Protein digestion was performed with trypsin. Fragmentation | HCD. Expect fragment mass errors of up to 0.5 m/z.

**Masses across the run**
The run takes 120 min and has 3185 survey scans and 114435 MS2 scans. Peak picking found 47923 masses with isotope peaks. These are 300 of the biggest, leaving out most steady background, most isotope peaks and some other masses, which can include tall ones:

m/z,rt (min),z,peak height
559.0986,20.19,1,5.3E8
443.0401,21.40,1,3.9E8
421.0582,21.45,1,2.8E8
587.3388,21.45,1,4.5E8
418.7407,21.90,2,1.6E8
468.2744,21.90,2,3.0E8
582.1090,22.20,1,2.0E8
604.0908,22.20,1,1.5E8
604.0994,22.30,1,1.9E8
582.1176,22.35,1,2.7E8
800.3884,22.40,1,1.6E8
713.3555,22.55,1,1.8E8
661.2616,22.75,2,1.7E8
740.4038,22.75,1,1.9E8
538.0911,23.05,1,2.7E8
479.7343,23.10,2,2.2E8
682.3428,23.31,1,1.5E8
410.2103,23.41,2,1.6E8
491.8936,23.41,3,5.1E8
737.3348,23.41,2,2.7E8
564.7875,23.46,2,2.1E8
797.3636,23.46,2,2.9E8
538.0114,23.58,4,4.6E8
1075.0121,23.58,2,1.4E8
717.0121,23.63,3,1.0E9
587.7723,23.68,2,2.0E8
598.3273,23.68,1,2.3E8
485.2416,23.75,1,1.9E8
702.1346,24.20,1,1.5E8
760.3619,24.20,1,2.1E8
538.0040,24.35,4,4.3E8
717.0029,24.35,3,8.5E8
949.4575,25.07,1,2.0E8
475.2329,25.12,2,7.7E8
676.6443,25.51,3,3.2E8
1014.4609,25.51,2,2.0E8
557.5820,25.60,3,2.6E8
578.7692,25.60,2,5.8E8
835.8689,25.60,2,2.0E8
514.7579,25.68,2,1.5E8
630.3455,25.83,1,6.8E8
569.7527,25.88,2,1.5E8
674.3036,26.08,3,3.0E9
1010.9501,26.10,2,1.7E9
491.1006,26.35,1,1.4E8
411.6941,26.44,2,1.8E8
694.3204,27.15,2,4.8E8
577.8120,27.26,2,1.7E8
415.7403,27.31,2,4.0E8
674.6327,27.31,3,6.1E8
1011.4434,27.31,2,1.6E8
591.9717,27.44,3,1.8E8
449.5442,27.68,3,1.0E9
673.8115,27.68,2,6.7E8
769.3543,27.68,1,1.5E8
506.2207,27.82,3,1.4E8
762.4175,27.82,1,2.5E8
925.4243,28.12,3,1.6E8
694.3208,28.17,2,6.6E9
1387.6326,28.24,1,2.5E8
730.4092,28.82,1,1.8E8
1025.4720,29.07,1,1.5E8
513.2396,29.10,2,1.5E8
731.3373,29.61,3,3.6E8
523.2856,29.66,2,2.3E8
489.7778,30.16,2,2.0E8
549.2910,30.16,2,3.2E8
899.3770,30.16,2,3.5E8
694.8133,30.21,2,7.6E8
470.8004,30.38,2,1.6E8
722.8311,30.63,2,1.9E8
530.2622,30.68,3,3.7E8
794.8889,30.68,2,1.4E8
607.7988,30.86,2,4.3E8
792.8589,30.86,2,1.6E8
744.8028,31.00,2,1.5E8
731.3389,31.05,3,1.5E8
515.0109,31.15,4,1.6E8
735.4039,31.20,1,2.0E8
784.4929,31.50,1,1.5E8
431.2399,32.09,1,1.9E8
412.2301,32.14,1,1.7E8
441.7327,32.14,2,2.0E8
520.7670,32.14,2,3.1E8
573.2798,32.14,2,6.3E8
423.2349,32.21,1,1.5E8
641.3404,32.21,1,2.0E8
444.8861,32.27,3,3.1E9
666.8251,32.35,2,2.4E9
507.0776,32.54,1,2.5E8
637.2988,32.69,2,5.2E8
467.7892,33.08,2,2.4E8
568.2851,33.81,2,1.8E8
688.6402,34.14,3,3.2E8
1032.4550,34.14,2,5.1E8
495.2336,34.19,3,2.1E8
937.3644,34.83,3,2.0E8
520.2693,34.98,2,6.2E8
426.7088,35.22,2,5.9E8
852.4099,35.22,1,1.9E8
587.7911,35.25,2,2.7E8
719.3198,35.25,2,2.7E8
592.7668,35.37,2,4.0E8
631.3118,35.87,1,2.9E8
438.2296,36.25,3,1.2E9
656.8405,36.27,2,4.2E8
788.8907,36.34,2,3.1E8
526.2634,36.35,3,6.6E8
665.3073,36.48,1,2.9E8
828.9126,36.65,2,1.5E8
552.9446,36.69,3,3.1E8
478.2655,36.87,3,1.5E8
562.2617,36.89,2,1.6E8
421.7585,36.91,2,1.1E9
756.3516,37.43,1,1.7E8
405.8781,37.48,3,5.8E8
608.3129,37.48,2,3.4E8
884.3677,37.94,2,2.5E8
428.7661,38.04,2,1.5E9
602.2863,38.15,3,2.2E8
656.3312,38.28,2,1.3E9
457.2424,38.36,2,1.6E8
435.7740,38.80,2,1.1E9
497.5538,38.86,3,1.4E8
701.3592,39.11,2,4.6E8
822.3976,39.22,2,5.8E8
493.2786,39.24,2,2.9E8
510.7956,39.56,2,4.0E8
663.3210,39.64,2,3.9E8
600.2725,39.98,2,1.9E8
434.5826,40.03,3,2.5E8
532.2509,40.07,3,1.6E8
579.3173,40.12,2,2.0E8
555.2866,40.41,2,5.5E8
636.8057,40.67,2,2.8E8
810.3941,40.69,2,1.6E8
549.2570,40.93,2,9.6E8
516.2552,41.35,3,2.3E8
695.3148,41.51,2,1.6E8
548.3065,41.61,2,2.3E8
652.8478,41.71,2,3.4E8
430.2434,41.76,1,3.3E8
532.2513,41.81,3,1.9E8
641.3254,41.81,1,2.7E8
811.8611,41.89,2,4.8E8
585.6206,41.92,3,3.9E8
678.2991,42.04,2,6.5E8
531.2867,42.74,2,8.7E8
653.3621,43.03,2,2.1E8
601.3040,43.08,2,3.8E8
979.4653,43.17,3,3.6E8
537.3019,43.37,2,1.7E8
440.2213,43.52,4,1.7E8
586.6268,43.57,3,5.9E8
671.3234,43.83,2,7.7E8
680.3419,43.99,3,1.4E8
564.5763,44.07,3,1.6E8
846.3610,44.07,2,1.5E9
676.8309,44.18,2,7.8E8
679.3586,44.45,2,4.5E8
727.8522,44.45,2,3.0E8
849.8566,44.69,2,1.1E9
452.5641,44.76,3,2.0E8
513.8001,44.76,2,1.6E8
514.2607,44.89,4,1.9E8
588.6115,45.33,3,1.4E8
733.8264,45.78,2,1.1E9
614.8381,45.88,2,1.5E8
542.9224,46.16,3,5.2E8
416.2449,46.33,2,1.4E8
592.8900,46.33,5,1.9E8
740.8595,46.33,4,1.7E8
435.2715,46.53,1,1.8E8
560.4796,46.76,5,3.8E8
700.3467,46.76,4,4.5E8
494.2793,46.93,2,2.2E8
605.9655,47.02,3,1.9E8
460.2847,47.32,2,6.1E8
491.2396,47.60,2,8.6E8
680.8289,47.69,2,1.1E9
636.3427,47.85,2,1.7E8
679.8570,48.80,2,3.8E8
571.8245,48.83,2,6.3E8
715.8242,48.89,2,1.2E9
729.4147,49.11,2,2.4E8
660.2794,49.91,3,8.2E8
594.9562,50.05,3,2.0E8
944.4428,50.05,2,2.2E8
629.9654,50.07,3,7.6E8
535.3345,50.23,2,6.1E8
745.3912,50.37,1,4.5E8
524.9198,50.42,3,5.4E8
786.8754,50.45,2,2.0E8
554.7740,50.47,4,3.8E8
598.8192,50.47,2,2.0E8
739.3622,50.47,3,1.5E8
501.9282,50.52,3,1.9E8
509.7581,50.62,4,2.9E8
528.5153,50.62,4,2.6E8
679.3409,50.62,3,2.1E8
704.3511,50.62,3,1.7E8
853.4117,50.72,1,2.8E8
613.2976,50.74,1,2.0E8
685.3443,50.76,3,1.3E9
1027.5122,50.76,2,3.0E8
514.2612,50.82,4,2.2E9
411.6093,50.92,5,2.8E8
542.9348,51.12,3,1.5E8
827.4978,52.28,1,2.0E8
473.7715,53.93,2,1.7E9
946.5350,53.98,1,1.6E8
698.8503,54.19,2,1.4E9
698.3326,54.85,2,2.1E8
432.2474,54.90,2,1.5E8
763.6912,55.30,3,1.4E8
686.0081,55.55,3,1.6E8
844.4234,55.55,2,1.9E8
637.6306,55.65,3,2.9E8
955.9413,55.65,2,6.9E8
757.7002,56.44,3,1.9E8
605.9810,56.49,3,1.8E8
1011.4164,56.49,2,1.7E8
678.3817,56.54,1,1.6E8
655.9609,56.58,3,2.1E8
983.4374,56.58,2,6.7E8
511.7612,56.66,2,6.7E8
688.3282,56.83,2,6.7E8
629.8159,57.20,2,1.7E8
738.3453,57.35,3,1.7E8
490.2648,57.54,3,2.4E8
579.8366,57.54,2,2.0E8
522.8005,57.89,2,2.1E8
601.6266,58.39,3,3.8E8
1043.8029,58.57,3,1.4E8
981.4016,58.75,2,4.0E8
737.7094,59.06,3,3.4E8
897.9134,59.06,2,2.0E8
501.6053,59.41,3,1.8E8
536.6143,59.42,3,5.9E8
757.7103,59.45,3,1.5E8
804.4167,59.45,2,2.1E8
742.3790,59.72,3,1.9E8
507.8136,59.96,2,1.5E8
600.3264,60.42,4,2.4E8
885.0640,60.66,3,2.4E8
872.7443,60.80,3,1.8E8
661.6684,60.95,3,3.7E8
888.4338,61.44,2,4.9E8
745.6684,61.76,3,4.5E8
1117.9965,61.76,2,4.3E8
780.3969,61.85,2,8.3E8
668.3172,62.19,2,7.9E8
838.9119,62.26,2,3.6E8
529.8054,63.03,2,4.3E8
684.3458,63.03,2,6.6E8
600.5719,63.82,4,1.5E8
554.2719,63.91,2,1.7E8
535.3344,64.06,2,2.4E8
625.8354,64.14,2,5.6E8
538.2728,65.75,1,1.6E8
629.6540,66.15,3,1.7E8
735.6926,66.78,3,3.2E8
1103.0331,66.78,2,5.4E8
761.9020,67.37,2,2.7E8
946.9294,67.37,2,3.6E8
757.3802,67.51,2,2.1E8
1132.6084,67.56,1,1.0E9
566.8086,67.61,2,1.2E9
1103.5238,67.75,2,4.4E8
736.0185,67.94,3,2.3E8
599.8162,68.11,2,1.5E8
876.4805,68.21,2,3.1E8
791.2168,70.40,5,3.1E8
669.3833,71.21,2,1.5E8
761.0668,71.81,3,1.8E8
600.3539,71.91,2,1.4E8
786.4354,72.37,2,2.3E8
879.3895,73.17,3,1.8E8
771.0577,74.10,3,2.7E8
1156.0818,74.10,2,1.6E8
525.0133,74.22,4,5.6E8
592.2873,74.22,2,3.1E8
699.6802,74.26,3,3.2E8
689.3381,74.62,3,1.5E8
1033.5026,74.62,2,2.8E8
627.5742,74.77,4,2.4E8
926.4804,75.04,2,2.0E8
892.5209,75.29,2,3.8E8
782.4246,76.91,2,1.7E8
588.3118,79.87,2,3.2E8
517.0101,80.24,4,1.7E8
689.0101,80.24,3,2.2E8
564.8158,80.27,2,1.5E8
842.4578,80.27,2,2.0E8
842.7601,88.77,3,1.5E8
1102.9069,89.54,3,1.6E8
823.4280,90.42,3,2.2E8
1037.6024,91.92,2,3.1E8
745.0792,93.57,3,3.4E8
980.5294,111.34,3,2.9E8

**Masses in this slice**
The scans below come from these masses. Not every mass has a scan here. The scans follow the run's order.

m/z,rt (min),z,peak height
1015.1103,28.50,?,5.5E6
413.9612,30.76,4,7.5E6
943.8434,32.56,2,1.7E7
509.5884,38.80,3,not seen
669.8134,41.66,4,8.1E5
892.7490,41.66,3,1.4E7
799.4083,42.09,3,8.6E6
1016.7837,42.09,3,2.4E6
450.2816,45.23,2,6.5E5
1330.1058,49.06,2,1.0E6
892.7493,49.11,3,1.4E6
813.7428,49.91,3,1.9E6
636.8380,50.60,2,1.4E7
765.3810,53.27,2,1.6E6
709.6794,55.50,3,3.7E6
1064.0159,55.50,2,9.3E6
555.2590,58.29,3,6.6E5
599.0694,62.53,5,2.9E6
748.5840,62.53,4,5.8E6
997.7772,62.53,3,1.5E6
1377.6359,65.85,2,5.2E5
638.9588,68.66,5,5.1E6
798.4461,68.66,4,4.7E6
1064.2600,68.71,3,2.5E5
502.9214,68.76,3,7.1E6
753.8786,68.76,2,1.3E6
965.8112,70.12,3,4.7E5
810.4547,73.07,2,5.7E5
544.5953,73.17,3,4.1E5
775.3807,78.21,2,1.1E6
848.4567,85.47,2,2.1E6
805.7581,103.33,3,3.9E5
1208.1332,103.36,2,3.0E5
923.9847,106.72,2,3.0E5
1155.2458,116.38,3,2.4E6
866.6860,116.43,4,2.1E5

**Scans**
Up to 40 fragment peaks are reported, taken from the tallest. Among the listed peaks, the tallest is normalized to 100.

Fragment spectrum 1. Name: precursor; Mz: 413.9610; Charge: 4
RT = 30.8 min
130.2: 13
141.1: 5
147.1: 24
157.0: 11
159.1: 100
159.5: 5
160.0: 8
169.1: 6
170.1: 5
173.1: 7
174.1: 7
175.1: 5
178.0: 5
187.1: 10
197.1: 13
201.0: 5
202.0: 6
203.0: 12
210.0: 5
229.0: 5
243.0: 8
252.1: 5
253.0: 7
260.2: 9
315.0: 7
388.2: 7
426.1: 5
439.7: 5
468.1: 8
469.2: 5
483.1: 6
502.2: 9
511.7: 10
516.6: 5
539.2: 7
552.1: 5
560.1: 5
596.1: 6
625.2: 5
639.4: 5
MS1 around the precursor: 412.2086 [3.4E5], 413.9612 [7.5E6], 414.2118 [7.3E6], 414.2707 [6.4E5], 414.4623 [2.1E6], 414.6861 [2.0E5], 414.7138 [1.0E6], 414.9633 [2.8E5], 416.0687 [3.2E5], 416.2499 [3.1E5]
Interpretation: C(cam)GVSRTTALM(ox)WNLK - 90%
Marked peaks: y1 at 147.1, imm(W) at 159.1, y2-NH3 at 243.0, y2 at 260.2

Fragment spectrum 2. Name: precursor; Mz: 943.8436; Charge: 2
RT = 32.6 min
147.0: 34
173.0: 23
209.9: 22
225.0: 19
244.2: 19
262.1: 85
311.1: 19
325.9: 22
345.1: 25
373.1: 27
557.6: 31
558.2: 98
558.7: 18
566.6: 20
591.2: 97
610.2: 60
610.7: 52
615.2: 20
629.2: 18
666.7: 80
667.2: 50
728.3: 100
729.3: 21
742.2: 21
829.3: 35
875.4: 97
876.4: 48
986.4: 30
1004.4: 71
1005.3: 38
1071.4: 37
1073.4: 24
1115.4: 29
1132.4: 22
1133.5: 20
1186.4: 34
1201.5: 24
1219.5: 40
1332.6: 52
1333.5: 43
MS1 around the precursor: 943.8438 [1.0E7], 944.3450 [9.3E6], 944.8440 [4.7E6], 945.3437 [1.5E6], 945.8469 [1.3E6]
Interpretation: no confident match

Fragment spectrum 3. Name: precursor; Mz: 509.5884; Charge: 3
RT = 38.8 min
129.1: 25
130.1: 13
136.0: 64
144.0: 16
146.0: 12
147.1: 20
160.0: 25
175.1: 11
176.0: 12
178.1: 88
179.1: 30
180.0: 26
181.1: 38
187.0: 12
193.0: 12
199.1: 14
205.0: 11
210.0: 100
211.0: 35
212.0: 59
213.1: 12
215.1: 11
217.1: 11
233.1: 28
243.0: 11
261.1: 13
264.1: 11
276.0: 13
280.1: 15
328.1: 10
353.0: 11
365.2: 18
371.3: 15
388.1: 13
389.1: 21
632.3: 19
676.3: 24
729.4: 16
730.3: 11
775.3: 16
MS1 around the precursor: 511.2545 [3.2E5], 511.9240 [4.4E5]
Interpretation: no confident match

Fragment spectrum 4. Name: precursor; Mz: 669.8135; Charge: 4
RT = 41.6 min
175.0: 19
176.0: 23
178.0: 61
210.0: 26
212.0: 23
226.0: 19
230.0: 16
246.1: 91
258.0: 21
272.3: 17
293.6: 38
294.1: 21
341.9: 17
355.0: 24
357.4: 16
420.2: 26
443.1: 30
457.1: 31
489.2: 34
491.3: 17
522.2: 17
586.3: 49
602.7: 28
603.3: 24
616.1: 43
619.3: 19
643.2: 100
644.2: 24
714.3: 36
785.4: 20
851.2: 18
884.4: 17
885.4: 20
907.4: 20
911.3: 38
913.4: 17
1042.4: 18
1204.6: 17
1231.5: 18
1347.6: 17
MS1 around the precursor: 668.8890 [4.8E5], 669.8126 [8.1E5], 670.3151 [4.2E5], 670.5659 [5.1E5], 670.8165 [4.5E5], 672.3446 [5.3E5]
Interpretation: C(cam)PPC(cam)TPESLAAC(cam)KPPPGAAAGPAGDAR - 99%
Marked peaks: y1 at 175.0, b3^2+ at 178.0, a2 at 230.0, y2 at 246.1, b2 at 258.0, y6^2+ at 293.6, b3 at 355.0, y11^2+ at 457.1, y5 at 489.2, y17^3+ or b9^2+ at 522.2, y6 at 586.3, y14^2+ at 602.7, b5 at 616.1, y7 at 643.2, y7 isotope at 644.2, y8 at 714.3, y9 at 785.4, b17^2+ or b8-H2O at 911.3, y11 at 913.4, b9 at 1042.4, y14 at 1204.6

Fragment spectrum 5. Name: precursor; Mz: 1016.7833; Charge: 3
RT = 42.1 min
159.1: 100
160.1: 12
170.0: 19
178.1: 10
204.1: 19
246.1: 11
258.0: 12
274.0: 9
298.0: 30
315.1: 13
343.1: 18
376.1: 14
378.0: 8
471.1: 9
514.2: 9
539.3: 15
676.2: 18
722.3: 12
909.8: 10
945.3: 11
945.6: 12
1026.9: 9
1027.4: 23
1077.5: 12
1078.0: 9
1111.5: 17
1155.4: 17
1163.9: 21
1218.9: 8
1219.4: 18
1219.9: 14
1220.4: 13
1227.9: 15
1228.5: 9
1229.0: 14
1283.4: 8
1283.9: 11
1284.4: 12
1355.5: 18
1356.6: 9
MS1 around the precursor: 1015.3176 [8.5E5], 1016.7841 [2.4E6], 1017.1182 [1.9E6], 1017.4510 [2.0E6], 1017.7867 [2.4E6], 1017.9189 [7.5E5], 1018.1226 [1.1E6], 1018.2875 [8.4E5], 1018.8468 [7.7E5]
Interpretation: SSWQEGDTYAC(cam)VVM(cam)HEALHNHYTQK - 20%; or SSWQEGDTYAC(cam)VVMH(cam)EALHNHYTQK - 5%
Marked peaks for the leading candidate: imm(W) at 159.1, b3-H2O at 343.1, y3 at 376.1, b4-H2O at 471.1, y4 at 539.3, y5 at 676.2, y9 at 1111.5

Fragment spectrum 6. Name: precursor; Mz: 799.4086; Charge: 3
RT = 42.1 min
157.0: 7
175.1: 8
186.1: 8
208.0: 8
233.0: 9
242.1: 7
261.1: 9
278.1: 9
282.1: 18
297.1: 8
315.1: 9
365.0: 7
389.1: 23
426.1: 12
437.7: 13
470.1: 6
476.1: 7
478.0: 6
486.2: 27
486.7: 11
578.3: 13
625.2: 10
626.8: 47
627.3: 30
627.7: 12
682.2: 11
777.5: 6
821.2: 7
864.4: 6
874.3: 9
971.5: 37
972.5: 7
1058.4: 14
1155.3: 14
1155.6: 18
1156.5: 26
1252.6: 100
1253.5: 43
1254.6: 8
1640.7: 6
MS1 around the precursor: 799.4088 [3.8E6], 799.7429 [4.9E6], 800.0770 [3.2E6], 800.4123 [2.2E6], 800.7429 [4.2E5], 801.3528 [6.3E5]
Interpretation: IQGQELSPYQPPSPPAHSGLHR - 99%
Marked peaks: y1 at 175.1, b2 at 242.1, b3-NH3 at 282.1, y7^2+ at 389.1, y8^2+ at 437.7, y9^2+ at 486.2, y11^2+ at 578.3, y12^2+ at 626.8, y13-NH3^2+ or y13-H2O^2+ at 682.2, y7 at 777.5, y15^2+ at 821.2, y16^2+ at 864.4, y8 at 874.3, y9 at 971.5, y9 isotope at 972.5, y10 at 1058.4, y11 at 1155.6, y12 at 1252.6, y12 isotope at 1253.5, y15 at 1640.7

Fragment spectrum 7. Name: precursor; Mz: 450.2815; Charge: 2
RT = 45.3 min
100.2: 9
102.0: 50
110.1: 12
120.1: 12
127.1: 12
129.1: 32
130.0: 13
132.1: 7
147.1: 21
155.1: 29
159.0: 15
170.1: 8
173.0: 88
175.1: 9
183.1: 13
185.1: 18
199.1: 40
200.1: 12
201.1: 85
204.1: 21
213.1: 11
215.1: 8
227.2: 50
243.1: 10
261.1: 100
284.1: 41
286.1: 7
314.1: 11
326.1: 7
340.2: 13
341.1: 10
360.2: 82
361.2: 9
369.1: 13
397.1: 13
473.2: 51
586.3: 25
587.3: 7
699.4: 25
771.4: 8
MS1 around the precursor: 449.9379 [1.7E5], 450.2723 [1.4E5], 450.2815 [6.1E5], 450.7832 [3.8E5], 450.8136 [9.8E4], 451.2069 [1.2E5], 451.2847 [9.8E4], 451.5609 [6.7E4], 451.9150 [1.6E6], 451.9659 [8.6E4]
Interpretation: AELIIVGGK - 99%
Marked peaks: y1-H2O at 129.1, y1 at 147.1, a2 at 173.0, b2-H2O at 183.1, b2 at 201.1, y2 at 204.1, y3-H2O at 243.1, y3 at 261.1, a3 at 286.1, b3 at 314.1, y4 at 360.2, y4 isotope at 361.2, y5 at 473.2, y6 at 586.3, y6 isotope at 587.3, y7 at 699.4

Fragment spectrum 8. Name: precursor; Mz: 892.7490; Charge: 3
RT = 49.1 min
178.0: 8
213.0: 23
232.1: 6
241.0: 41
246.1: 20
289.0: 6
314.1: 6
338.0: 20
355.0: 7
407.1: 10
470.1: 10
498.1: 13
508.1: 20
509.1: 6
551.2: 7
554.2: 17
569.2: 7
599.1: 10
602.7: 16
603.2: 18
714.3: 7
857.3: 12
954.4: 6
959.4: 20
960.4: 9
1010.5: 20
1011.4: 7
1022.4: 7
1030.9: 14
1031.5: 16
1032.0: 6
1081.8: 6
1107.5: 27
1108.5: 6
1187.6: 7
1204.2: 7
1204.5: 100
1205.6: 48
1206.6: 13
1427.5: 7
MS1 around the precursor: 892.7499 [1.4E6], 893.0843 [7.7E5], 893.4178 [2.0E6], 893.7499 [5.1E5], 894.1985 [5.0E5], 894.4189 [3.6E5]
The same neutral mass as scan 4, in a different charge state, but 7 min later. Shared peaks include scan 4's b3, y2, y8, y14 and y14^2+.
Interpretation: C(cam)PPC(cam)TPESLAAC(cam)KPPPGAAAGPAGDAR - 90%
Marked peaks: b2-NH3 at 241.0, y2 at 246.1, b3 at 355.0, b4-NH3 or y16^3+ at 498.1, y13^2+ at 554.2, y6-NH3 at 569.2, b5-NH3 at 599.1, y14^2+ at 603.2, y8 at 714.3, y12 at 1010.5, y12 isotope at 1011.4, y22^2+ at 1031.5, y23^2+ at 1081.8, y13 at 1107.5, y13 isotope at 1108.5, y14-NH3 at 1187.6, y14 at 1204.5, y14 isotope at 1205.6

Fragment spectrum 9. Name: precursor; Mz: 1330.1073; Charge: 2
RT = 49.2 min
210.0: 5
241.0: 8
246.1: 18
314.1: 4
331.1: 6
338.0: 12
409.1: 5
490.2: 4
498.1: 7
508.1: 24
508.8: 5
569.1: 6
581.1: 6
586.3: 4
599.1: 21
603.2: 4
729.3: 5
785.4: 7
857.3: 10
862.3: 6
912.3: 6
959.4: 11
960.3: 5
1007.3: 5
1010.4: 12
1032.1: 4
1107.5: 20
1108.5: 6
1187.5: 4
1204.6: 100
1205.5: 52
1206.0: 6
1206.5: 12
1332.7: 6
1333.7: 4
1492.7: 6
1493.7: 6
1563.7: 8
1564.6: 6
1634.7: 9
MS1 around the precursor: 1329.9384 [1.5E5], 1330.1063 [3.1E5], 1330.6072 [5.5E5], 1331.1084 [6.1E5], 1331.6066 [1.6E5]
Relative to scan 4, the neutral mass is about 17.02 Da lighter. Recurring here: that scan's y2, y6, y9 and y14. Shifted by that mass: that scan's b2 to 241.0, b3 to 338.0, b5 to 599.1.
Interpretation: C(pyrocam)PPC(cam)TPESLAAC(cam)KPPPGAAAGPAGDAR - 70%
Marked peaks: b2 at 241.0, y2 at 246.1, b3 at 338.0, b4 at 498.1, y6-NH3 at 569.1, b5-H2O at 581.1, y6 at 586.3, b5 at 599.1, y9 at 785.4, b8 at 912.3, b9-H2O at 1007.3, y12 at 1010.4, y13 at 1107.5, y13 isotope at 1108.5, y14-NH3 at 1187.5, y14 at 1204.6, y14 isotope at 1205.5, y15 at 1332.7, y15 isotope at 1333.7, y16 at 1492.7, y16 isotope at 1493.7, y17 at 1563.7, y17 isotope at 1564.6, y18 at 1634.7

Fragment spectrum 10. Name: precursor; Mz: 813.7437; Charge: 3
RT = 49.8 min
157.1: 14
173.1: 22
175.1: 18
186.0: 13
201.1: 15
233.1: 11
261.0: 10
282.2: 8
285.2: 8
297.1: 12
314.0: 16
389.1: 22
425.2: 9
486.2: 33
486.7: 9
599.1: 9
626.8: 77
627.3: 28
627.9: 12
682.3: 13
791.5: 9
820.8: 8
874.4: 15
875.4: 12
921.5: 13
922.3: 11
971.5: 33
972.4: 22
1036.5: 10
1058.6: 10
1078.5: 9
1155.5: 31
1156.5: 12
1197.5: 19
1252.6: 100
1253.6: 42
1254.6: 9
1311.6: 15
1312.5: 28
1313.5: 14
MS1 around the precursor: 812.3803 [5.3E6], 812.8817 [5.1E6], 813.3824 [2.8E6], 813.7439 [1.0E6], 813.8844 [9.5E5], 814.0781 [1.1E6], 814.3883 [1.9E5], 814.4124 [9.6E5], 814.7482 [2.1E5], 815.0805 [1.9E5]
Against scan 6, the neutral mass is about 43.01 Da heavier. Recurring here: that scan's y8, y9, y9^2+, y10, y11, y12, y12^2+ and y15^2+. Moved by the same mass: scan 6's b2 to 285.2.
Interpretation: (carb)-IQGQELSPYQPPSPPAHSGLHR - 90%
Marked peaks: b1 or y1-H2O at 157.1, y1 at 175.1, b2 at 285.2, a3 at 314.0, y7^2+ at 389.1, y3 at 425.2, y9^2+ at 486.2, b5 at 599.1, y12^2+ at 626.8, y15^2+ at 820.8, y8 at 874.4, y17^2+ at 921.5, y9 at 971.5, y9 isotope at 972.4, y10 at 1058.6, y20^2+ at 1078.5, y11 at 1155.5, y11 isotope at 1156.5, y12 at 1252.6, y12 isotope at 1253.6

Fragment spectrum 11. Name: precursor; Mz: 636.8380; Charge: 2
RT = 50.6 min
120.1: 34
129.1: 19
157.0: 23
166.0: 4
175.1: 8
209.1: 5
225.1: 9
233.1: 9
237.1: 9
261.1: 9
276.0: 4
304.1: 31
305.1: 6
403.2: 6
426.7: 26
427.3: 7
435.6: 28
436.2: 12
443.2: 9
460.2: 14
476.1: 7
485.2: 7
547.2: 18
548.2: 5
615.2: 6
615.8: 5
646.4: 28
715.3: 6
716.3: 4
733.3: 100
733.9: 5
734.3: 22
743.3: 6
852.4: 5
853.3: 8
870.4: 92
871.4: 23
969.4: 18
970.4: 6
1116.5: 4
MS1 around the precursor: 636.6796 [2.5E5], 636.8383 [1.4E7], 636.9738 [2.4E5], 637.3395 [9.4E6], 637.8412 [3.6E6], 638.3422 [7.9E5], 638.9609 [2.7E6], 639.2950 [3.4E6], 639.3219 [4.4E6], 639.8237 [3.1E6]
Interpretation: (carb)-IFVHSVSPSTR - 90%
Marked peaks: imm(F) at 120.1, a1 at 129.1, b1 at 157.0, y1 at 175.1, y2 at 276.0, b2 at 304.1, b3 at 403.2, y8-H2O^2+ at 426.7, y8^2+ at 435.6, y4-NH3 at 443.2, y4 at 460.2, y9^2+ at 485.2, y5 at 547.2, y5 isotope at 548.2, y6 at 646.4, y7-H2O at 715.3, y7 at 733.3, y8-H2O at 852.4, y8-NH3 at 853.3, y8 at 870.4, y8 isotope at 871.4, y9 at 969.4, y9 isotope at 970.4, y10 at 1116.5

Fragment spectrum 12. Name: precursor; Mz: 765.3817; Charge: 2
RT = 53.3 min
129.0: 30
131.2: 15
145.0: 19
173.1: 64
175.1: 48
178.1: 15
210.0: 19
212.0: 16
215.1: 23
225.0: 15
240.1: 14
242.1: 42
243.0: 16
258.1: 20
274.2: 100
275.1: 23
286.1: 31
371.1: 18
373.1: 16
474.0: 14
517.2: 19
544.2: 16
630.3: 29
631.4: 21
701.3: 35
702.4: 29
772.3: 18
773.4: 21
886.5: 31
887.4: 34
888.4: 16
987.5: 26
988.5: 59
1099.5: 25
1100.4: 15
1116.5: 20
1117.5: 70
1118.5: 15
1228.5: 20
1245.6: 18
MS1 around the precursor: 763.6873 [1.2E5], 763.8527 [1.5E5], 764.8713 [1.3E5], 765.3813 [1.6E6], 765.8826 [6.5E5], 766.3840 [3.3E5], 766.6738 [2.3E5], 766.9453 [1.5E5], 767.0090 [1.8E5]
Interpretation: (carb)-ELQETNAALQDVR - 85%
Marked peaks: a1 at 145.0, b1 at 173.1, y1 at 175.1, a2 at 258.1, y2 at 274.2, b2 at 286.1, y3-H2O at 371.1, y4 at 517.2, y5 at 630.3, y6 at 701.3, y7 at 772.3, y8 at 886.5, y9 at 987.5, y10-NH3 at 1099.5, y10-NH3 isotope at 1100.4, y10 at 1116.5, a11 at 1228.5

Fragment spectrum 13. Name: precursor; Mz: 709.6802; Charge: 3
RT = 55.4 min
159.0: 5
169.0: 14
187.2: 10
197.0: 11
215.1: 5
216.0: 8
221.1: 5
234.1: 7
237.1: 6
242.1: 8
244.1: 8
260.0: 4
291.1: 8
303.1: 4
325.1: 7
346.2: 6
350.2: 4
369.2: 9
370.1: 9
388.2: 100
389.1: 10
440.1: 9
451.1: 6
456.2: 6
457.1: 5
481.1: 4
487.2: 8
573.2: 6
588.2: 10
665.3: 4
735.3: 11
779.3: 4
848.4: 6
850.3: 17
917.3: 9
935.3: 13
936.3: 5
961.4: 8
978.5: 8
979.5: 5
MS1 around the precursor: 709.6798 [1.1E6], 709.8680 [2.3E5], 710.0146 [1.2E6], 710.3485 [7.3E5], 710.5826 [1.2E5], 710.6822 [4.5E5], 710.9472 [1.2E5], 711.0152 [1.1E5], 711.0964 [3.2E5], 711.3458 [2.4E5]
Interpretation: ITYGETGGSSPVQDFTVPGSK - 99%
Marked peaks: b2-H2O at 197.0, b2 at 215.1, y2-H2O at 216.0, y2 at 234.1, y5^2+ at 244.1, y3 at 291.1, a3 at 350.2, y4-H2O at 370.1, y4 at 388.2, y4 isotope at 389.1, y5 at 487.2, y6 at 588.2, b6 at 665.3, y7 at 735.3, b8 at 779.3, b9-H2O at 848.4, y8 at 850.3, b10-H2O at 935.3, b10-H2O isotope at 936.3, y9-NH3 at 961.4, y9 at 978.5, y9 isotope at 979.5

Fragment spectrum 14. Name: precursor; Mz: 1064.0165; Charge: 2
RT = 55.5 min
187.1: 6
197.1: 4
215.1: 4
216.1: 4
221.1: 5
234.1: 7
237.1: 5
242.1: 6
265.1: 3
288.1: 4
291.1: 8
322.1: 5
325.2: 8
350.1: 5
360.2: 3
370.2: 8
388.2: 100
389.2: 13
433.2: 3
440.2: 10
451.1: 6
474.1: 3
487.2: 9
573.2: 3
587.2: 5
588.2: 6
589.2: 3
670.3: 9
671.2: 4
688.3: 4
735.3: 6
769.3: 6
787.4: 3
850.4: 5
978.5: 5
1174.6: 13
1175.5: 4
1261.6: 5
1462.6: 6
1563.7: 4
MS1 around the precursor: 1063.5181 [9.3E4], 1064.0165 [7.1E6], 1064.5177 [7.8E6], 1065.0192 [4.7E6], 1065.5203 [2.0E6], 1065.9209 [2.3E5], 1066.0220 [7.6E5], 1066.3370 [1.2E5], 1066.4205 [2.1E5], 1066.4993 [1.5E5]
The same neutral mass as scan 13, at another charge and at about the same time. Shared peaks include scan 13's y2, y3, y4, y5, y6, y7, y8 and y9.
Interpretation: ITYGETGGSSPVQDFTVPGSK - 99%
Marked peaks: a2 at 187.1, b2-H2O at 197.1, b2 at 215.1, y2 at 234.1, y3 at 291.1, a3 at 350.1, b3-H2O at 360.2, y4-H2O at 370.2, y4 at 388.2, y4 isotope at 389.2, y5 at 487.2, y6 at 588.2, y6 isotope at 589.2, y7 at 735.3, y8 at 850.4, y9 at 978.5, y11 at 1174.6, y11 isotope at 1175.5, y12 at 1261.6, y15 at 1462.6, y16 at 1563.7

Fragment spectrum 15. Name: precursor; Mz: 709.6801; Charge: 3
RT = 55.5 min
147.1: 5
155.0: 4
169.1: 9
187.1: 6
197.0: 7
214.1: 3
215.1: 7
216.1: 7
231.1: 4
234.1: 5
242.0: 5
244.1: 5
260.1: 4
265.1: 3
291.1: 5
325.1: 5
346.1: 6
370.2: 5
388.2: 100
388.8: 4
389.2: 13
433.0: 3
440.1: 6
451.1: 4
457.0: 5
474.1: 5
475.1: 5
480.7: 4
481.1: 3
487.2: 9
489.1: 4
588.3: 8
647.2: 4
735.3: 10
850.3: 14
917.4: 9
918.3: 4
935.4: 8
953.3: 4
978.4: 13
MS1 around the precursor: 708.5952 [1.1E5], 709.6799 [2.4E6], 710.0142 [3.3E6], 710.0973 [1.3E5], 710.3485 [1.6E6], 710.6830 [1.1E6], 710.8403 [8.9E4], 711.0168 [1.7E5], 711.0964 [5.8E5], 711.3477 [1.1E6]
The same neutral mass as scan 14, in a different charge state and at about the same time. The peaks in common include that scan's y2, y3, y4, y5, y6, y7, y8 and y9.
Interpretation: ITYGETGGSSPVQDFTVPGSK - 99%
Marked peaks: y1 at 147.1, a2 at 187.1, b2-H2O at 197.0, b2 at 215.1, y2 at 234.1, y5^2+ at 244.1, y3 at 291.1, y4-H2O at 370.2, y4 at 388.2, y5 at 487.2, y6 at 588.3, b6-H2O at 647.2, y7 at 735.3, y8 at 850.3, b10-H2O at 935.4, b10 at 953.3, y9 at 978.4

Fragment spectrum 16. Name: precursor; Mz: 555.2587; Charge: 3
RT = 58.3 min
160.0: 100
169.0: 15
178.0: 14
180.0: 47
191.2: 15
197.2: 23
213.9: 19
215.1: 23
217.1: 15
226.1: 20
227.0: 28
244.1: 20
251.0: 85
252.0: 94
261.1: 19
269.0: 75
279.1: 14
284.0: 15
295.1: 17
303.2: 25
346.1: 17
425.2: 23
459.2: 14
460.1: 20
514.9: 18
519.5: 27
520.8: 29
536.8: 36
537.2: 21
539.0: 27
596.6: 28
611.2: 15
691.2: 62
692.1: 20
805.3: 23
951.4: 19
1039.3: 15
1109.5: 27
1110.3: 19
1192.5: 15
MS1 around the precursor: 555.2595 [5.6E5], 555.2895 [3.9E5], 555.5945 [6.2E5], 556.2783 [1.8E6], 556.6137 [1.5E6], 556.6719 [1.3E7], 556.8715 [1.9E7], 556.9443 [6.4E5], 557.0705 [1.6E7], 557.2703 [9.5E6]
Interpretation: IM(ox)FM(ox)ASFLHEYSR - 99%
Marked peaks: y2-H2O at 244.1, b2 at 261.1, y6^3+ at 269.0, y5^2+ at 346.1, y3 at 425.2, y8^2+ at 519.5, b4-H2O or y4-NH3 at 537.2, b10-H2O^2+ at 611.2, y5 at 691.2, y5 isotope at 692.1, y7 at 951.4, y9 at 1109.5

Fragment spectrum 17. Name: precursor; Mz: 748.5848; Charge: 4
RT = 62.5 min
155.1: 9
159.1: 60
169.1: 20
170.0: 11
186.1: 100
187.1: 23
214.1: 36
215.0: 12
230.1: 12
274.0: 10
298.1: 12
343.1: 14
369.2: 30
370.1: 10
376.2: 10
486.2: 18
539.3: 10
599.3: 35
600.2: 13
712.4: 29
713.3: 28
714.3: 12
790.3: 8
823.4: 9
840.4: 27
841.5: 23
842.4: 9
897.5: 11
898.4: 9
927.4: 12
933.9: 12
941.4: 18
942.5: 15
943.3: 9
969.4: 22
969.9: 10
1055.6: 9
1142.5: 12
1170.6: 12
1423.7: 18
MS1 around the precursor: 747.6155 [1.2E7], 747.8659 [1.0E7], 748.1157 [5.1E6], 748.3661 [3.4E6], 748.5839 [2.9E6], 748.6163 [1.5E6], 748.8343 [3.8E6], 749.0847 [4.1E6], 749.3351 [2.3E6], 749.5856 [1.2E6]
Interpretation: SSWQEGDTYAC(cam)VVMHEALHNHYTQK - 90%
Marked peaks: imm(W) at 159.1, b3-H2O at 343.1, y3 at 376.2, y4 at 539.3, y6 or b7 at 790.3, y7 at 927.4, y15^2+ at 933.9, y16^2+ at 969.4

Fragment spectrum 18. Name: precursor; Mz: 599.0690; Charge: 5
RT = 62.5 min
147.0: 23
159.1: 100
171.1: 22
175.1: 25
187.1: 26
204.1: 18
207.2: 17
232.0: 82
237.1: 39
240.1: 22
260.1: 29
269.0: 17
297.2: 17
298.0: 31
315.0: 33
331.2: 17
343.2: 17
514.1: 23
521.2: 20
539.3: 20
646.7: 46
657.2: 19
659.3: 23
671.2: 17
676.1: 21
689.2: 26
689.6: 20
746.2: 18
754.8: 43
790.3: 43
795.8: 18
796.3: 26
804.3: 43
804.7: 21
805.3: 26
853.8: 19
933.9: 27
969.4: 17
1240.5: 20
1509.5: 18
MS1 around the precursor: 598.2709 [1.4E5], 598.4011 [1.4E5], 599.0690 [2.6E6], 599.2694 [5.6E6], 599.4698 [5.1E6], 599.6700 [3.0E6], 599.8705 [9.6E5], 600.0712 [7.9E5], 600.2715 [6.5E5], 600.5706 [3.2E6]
The same neutral mass as scan 17, in a different charge state and at about the same time. Recurring here: scan 17's y4, y15^2+ and y16^2+.
Interpretation: SSWQEGDTYAC(cam)VVMHEALHNHYTQK - 99%
Marked peaks: y1 or a2 at 147.0, imm(W) at 159.1, b2 at 175.1, b3-H2O at 343.2, y4 at 539.3, y16^3+ at 646.7, b6-H2O at 657.2, y5-NH3 at 659.3, y12^2+ at 754.8, y6 or b7 at 790.3, y13-NH3^2+ or y13-H2O^2+ at 795.8, y13^2+ at 804.3, y14^2+ at 853.8, y15^2+ at 933.9, y16^2+ at 969.4, y10 at 1240.5

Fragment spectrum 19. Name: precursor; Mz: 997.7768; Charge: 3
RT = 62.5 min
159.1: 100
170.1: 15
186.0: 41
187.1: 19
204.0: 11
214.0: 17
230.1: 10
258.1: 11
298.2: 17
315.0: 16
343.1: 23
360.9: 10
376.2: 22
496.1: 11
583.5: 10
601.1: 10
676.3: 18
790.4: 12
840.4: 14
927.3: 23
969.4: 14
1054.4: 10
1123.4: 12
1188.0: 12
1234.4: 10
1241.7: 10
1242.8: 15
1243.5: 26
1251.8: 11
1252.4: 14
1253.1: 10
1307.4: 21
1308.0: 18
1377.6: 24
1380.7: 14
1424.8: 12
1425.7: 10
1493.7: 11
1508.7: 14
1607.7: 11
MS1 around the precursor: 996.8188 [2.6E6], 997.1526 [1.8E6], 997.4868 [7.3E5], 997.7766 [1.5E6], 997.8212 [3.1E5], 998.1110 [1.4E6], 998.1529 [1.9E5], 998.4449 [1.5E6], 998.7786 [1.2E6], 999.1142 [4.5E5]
Interpretation: SSWQEGDTYAC(cam)VVMHEALHNHYTQK - 90%
Marked peaks: imm(W) at 159.1, y2-NH3 at 258.1, b3-H2O at 343.1, y3 at 376.2, b5-NH3 at 601.1, y5 at 676.3, y6 at 790.4, y16^2+ at 969.4, b9 at 1054.4, y20^2+ at 1188.0, y21-NH3^2+ or y21-H2O^2+ at 1243.5, y21^2+ at 1252.4, y11 at 1377.6, y12 at 1508.7, y13 at 1607.7

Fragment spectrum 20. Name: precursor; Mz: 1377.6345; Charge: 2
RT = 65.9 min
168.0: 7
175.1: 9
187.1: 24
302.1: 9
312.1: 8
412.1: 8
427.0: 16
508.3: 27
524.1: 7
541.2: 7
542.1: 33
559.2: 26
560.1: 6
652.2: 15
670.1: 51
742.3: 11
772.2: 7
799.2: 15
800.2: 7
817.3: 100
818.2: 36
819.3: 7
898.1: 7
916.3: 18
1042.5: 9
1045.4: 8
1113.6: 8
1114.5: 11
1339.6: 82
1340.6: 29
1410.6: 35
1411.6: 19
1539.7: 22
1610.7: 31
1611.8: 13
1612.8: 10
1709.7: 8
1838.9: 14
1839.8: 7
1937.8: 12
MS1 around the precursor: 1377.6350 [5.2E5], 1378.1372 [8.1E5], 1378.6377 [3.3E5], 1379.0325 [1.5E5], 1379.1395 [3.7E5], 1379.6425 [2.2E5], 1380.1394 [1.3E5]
Interpretation: (pyro)-QEGEDQFVEVAEAPEATQASFPVHR - 99%
Marked peaks: y1 at 175.1, y2 at 312.1, b4 at 427.0, y4 at 508.3, b5-H2O at 524.1, b5 at 542.1, b6-H2O at 652.2, b6 at 670.1, y6 at 742.3, b7-H2O at 799.2, b7 at 817.3, b7 isotope at 818.2, b8-H2O at 898.1, b8 at 916.3, y9 at 1042.5, b9 at 1045.4, y10 at 1113.6, y12 at 1339.6, y12 isotope at 1340.6, y13 at 1410.6, y13 isotope at 1411.6, y14 at 1539.7, y15 at 1610.7, y15 isotope at 1611.8, y16 at 1709.7, y17 at 1838.9, y17 isotope at 1839.8, y18 at 1937.8

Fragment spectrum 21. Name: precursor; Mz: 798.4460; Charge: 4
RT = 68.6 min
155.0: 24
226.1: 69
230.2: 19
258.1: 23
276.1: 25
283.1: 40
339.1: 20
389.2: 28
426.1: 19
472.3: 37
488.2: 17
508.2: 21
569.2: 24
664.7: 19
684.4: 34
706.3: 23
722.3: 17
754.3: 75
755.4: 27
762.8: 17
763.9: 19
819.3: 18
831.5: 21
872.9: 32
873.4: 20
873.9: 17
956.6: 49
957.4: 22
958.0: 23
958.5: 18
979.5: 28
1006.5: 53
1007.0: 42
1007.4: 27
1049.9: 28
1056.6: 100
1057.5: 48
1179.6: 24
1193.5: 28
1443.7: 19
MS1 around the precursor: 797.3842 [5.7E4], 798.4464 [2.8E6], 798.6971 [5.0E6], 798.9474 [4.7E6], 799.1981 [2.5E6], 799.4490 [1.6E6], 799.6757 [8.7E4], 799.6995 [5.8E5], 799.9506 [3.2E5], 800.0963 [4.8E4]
Interpretation: TKLEPGQPQLSPGISTIHLHPQFPVVIEK - 99%
Marked peaks: b2 at 230.2, y2-H2O at 258.1, y2 at 276.1, y3 at 389.2, b8^2+ at 426.1, b4 at 472.3, y4 at 488.2, b5 at 569.2, y6 at 684.4, y12^2+ at 722.3, b7 at 754.3, b7 isotope at 755.4, y7 at 831.5, y15^2+ at 872.9, y17^2+ at 958.0, b9 at 979.5, y18^2+ at 1006.5, y19^2+ at 1049.9, y9 at 1056.6, y9 isotope at 1057.5, b11 at 1179.6, y10 at 1193.5, y12 at 1443.7

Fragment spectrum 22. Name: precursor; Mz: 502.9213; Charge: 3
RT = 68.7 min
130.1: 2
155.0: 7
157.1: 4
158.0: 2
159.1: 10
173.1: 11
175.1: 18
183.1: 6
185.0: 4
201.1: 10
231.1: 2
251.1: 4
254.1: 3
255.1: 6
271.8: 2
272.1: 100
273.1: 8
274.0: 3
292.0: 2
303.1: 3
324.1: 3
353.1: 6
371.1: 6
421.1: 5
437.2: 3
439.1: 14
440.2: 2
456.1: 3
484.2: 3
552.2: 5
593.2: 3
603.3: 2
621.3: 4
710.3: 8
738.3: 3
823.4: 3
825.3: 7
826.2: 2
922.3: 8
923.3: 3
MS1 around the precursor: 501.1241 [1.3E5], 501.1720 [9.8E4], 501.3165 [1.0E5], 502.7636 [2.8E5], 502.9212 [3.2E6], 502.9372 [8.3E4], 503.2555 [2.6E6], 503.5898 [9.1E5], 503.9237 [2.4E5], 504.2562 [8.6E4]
Interpretation: EALPSWLHWDPR - 90%
Marked peaks: y1-H2O at 157.1, imm(W) at 159.1, a2 at 173.1, y1 at 175.1, b2-H2O at 183.1, b2 at 201.1, y2-H2O at 254.1, y2-NH3 at 255.1, y2 at 272.1, y5 at 710.3, y6 at 823.4

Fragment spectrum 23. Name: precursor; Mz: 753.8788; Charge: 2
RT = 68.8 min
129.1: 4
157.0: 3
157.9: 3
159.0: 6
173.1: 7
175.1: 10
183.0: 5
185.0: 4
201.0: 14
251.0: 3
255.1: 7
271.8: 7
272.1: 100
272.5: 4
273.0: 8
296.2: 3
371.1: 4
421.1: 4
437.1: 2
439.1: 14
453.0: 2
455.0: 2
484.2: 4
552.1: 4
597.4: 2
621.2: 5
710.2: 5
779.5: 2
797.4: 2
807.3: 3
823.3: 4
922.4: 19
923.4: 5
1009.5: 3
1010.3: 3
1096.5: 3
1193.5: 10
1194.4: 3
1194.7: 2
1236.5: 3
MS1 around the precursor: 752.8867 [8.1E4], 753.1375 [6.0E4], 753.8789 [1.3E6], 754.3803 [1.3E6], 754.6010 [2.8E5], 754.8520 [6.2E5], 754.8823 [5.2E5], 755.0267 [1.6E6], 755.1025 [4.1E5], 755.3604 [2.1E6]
The same neutral mass as scan 22, in a different charge state and at about the same time. Shared peaks include scan 22's b2, y1, y2, y5 and y6.
Interpretation: EALPSWLHWDPR - 99%
Marked peaks: y1-H2O at 157.0, imm(W) at 159.0, a2 at 173.1, y1 at 175.1, b2-H2O at 183.0, b2 at 201.0, y2-NH3 at 255.1, y2 at 272.1, b3-H2O at 296.2, y9^2+ at 597.4, y5 at 710.2, b7 at 797.4, y6 at 823.3, y7 at 1009.5, y8 at 1096.5, y9 at 1193.5, y9 isotope at 1194.4

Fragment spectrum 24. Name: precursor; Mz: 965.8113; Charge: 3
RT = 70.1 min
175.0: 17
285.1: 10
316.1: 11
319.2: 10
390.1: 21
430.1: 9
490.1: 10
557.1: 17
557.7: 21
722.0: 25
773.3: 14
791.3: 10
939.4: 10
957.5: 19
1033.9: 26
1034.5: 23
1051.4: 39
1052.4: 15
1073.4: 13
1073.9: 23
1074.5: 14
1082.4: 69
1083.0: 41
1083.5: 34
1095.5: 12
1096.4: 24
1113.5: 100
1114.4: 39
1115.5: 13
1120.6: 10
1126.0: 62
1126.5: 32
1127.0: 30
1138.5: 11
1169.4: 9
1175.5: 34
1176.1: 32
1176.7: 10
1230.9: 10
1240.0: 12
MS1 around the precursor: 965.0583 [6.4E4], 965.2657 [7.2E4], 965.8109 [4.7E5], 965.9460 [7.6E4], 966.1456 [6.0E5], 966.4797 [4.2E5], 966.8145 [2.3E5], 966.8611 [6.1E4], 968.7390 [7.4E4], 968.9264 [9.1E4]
Interpretation: GFGGVQVSPPNENAVITDPSRPWWER - 90%
Marked peaks: y1 at 175.0, b4 at 319.2, a5 at 390.1, y3 at 490.1, y11^2+ or y18^3+ at 722.0, y5 at 773.3, y17^2+ at 1033.9, y18^2+ at 1082.4, y8-H2O at 1095.5, y8-NH3 at 1096.4, y8 at 1113.5, y8 isotope at 1114.4, y19^2+ at 1126.0, b12 at 1169.4, y20^2+ at 1175.5, y21^2+ at 1240.0

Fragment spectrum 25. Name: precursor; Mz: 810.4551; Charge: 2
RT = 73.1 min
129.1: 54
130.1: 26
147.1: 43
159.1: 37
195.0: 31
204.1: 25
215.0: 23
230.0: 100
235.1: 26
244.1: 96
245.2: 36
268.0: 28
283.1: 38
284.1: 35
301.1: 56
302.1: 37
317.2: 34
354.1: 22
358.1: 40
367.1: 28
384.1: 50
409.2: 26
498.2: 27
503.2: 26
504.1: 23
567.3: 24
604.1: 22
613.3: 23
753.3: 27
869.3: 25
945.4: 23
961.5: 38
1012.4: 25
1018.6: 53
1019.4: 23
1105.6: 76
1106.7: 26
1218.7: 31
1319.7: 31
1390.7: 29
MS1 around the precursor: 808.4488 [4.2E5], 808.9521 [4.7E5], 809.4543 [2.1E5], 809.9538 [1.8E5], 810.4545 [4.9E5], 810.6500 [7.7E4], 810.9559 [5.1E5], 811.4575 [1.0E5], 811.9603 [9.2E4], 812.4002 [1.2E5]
Interpretation: TQATLSGPFLTSVLGK - 99%
Marked peaks: y1-H2O at 129.1, y1 at 147.1, y2 at 204.1, b2 at 230.0, b3-H2O at 283.1, b3 at 301.1, y3 at 317.2, b4-H2O at 384.1, b5-NH3 at 498.2, y5 at 503.2, y9 at 961.5, y10 at 1018.6, y10 isotope at 1019.4, y11 at 1105.6, y11 isotope at 1106.7, y12 at 1218.7, y13 at 1319.7, y14 at 1390.7

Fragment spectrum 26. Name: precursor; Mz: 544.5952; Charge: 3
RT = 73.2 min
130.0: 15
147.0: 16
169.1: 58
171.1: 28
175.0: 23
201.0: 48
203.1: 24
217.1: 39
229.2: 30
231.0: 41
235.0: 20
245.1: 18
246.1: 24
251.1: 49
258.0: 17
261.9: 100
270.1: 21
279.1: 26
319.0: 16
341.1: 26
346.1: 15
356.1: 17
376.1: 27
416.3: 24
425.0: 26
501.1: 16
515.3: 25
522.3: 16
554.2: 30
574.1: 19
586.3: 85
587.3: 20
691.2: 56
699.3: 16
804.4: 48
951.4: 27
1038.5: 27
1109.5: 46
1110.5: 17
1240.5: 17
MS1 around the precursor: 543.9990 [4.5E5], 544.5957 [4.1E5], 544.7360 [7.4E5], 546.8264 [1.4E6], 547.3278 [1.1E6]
Relative to scan 16, this peptide measures about 31.99 Da lighter. Shared peaks include scan 16's y3, y5, y5^2+, y7 and y9.
Interpretation: IMFMASFLHEYSR - 99%
Marked peaks: y1 at 175.0, a2 at 217.1, b2 at 245.1, y2 at 261.9, b6^2+ at 341.1, y5^2+ at 346.1, y3 at 425.0, y4 at 554.2, y5 at 691.2, y6 at 804.4, y7 at 951.4, y8 at 1038.5, y9 at 1109.5, y9 isotope at 1110.5, y10 at 1240.5

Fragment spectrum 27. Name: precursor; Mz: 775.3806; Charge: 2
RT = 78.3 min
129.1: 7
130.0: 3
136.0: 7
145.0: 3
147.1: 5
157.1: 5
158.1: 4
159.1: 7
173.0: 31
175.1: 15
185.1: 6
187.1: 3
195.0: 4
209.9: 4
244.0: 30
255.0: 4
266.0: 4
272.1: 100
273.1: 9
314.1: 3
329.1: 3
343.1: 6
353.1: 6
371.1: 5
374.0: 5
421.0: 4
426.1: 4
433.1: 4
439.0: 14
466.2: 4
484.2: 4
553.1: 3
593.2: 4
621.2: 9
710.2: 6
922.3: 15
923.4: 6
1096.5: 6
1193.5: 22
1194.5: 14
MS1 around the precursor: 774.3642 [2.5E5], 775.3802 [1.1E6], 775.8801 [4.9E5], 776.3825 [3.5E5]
Compared with scan 23, this peptide measures about 43.00 Da heavier. The peaks in common include that scan's y1, y2, y5, y8 and y9. Shifted by that mass: scan 23's b2 to 244.0.
Interpretation: (carb)-EALPSWLHWDPR - 90%
Marked peaks: a1 at 145.0, y1-H2O at 157.1, imm(W) at 159.1, b1 at 173.0, y1 at 175.1, b2 at 244.0, y2-NH3 at 255.0, y2 at 272.1, a3 at 329.1, a4 at 426.1, y5 at 710.2, y8 at 1096.5, y9 at 1193.5, y9 isotope at 1194.5

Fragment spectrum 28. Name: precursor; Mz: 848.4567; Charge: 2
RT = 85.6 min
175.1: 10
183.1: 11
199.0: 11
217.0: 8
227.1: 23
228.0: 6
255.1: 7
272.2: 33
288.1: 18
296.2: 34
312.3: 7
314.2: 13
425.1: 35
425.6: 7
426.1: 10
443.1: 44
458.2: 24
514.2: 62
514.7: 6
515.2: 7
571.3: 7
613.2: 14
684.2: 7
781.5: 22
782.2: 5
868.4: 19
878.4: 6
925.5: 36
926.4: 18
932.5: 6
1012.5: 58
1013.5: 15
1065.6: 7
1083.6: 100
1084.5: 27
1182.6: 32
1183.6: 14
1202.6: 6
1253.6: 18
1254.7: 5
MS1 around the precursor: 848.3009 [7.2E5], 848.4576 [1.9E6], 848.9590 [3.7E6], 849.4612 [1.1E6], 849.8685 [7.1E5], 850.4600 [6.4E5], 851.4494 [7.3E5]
Interpretation: (ac)-ALSEAVASGSPLLWPR - 99%
Marked peaks: y1 at 175.1, a2 at 199.0, b2 at 227.1, y2-NH3 at 255.1, y2 at 272.2, b3-H2O at 296.2, b3 at 314.2, b4-H2O at 425.1, b4 at 443.1, y3 at 458.2, b5 at 514.2, y4 at 571.3, b6 at 613.2, y6 at 781.5, y7 at 868.4, y8 at 925.5, y8 isotope at 926.4, y9 at 1012.5, y9 isotope at 1013.5, y10-H2O at 1065.6, y10 at 1083.6, y10 isotope at 1084.5, y11 at 1182.6, y11 isotope at 1183.6, y12 at 1253.6, y12 isotope at 1254.7

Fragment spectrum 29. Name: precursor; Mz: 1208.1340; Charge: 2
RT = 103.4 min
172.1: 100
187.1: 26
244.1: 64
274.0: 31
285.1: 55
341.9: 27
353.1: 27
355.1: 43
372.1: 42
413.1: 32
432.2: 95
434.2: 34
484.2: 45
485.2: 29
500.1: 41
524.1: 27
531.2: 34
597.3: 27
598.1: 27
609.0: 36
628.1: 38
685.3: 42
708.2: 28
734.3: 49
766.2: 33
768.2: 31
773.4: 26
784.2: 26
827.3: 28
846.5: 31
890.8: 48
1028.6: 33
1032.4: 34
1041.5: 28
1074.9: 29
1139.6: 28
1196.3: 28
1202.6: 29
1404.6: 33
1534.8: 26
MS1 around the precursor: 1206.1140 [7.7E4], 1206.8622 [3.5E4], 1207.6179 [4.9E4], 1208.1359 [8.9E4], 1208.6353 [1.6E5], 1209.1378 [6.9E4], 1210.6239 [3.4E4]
Interpretation: (carb)-QLFSGGTFPEDFSILFTIKPK - 90%
Marked peaks: b1 at 172.1, y2 at 244.1, b2 at 285.1, y3 at 372.1, b3 at 432.2, y10^2+ at 597.3, b7 at 734.3, y13^2+ at 768.2, y7 at 846.5, y9-H2O at 1028.6, y13 at 1534.8

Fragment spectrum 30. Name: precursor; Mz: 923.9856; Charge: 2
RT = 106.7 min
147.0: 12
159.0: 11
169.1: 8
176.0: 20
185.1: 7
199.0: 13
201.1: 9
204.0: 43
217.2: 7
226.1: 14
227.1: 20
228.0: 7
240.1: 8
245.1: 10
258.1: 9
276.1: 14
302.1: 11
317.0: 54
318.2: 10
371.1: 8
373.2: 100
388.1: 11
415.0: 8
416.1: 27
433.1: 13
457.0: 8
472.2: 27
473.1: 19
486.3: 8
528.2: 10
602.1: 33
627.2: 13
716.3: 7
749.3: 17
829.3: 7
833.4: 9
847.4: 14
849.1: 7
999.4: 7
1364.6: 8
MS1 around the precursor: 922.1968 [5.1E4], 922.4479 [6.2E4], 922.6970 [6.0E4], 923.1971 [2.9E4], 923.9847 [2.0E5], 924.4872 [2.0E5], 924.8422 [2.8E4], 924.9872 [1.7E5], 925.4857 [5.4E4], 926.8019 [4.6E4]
Interpretation: (carb)-C(cam)LVGEFVSDVLLVPEK - 90%
Marked peaks: y1 at 147.0, a1 at 176.0, b1 at 204.0, y2-H2O at 258.1, y2 at 276.1, b2 at 317.0, y3 at 373.2, a3 at 388.1, b3 at 416.1, y8^2+ at 457.0, y4 at 472.2, b4 at 473.1, b5 at 602.1, y13^2+ at 716.3, b6 at 749.3, y9 at 999.4

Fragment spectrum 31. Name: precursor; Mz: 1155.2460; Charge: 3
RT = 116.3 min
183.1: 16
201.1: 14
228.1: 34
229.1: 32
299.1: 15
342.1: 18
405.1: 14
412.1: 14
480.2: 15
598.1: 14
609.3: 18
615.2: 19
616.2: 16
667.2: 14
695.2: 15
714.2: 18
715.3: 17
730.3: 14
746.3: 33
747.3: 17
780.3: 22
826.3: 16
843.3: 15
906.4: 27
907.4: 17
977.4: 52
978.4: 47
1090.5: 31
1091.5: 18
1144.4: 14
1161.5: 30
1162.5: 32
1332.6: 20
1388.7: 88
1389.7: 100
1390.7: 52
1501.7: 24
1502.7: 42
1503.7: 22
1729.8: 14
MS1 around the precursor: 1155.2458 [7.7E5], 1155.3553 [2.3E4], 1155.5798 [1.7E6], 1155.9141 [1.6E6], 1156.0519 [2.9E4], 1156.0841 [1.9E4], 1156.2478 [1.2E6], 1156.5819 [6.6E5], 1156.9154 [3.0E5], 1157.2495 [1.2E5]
Interpretation: LDLNSDGQLDFQEFLNLIGGLAIAC(cam)HESFVK - 90%
Marked peaks: a2 at 201.1, y2-H2O at 228.1, b3 at 342.1, y4 at 480.2, y5 at 609.3, y6 at 746.3, y6 isotope at 747.3, b8-NH3 at 826.3, b8 at 843.3, y7 at 906.4, y7 isotope at 907.4, y8 at 977.4, y9 at 1090.5, y9 isotope at 1091.5, y10-NH3 at 1144.4, y10 at 1161.5, y13 at 1388.7, y14 at 1501.7

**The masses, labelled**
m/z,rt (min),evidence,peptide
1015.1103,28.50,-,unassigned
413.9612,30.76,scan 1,C(cam)GVSRTTALM(ox)WNLK
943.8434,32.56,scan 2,unassigned
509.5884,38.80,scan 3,unassigned
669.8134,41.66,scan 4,C(cam)PPC(cam)TPESLAAC(cam)KPPPGAAAGPAGDAR
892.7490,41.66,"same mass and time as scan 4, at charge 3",C(cam)PPC(cam)TPESLAAC(cam)KPPPGAAAGPAGDAR
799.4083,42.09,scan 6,IQGQELSPYQPPSPPAHSGLHR
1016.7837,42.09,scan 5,SSWQEGDTYAC(cam)VVM(cam)HEALHNHYTQK (only a guess)
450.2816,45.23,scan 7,AELIIVGGK
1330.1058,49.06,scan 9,C(pyrocam)PPC(cam)TPESLAAC(cam)KPPPGAAAGPAGDAR (uncertain)
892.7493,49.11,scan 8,C(cam)PPC(cam)TPESLAAC(cam)KPPPGAAAGPAGDAR
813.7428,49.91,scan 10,(carb)-IQGQELSPYQPPSPPAHSGLHR
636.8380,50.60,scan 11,(carb)-IFVHSVSPSTR
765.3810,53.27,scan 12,(carb)-ELQETNAALQDVR
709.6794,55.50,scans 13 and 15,ITYGETGGSSPVQDFTVPGSK
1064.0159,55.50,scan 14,ITYGETGGSSPVQDFTVPGSK
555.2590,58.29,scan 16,IM(ox)FM(ox)ASFLHEYSR
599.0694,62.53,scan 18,SSWQEGDTYAC(cam)VVMHEALHNHYTQK
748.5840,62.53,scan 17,SSWQEGDTYAC(cam)VVMHEALHNHYTQK
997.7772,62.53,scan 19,SSWQEGDTYAC(cam)VVMHEALHNHYTQK
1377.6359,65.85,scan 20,(pyro)-QEGEDQFVEVAEAPEATQASFPVHR
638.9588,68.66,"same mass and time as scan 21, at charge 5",TKLEPGQPQLSPGISTIHLHPQFPVVIEK
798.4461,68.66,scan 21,TKLEPGQPQLSPGISTIHLHPQFPVVIEK
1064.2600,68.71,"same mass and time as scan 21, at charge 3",TKLEPGQPQLSPGISTIHLHPQFPVVIEK
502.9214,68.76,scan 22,EALPSWLHWDPR
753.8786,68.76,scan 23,EALPSWLHWDPR
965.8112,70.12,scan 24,GFGGVQVSPPNENAVITDPSRPWWER
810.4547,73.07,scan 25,TQATLSGPFLTSVLGK
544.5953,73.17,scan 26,IMFMASFLHEYSR
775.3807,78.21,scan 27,(carb)-EALPSWLHWDPR
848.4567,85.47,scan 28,(ac)-ALSEAVASGSPLLWPR
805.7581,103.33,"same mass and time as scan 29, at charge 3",(carb)-QLFSGGTFPEDFSILFTIKPK
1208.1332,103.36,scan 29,(carb)-QLFSGGTFPEDFSILFTIKPK
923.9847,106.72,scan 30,(carb)-C(cam)LVGEFVSDVLLVPEK
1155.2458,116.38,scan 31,LDLNSDGQLDFQEFLNLIGGLAIAC(cam)HESFVK
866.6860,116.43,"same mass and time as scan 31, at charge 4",LDLNSDGQLDFQEFLNLIGGLAIAC(cam)HESFVK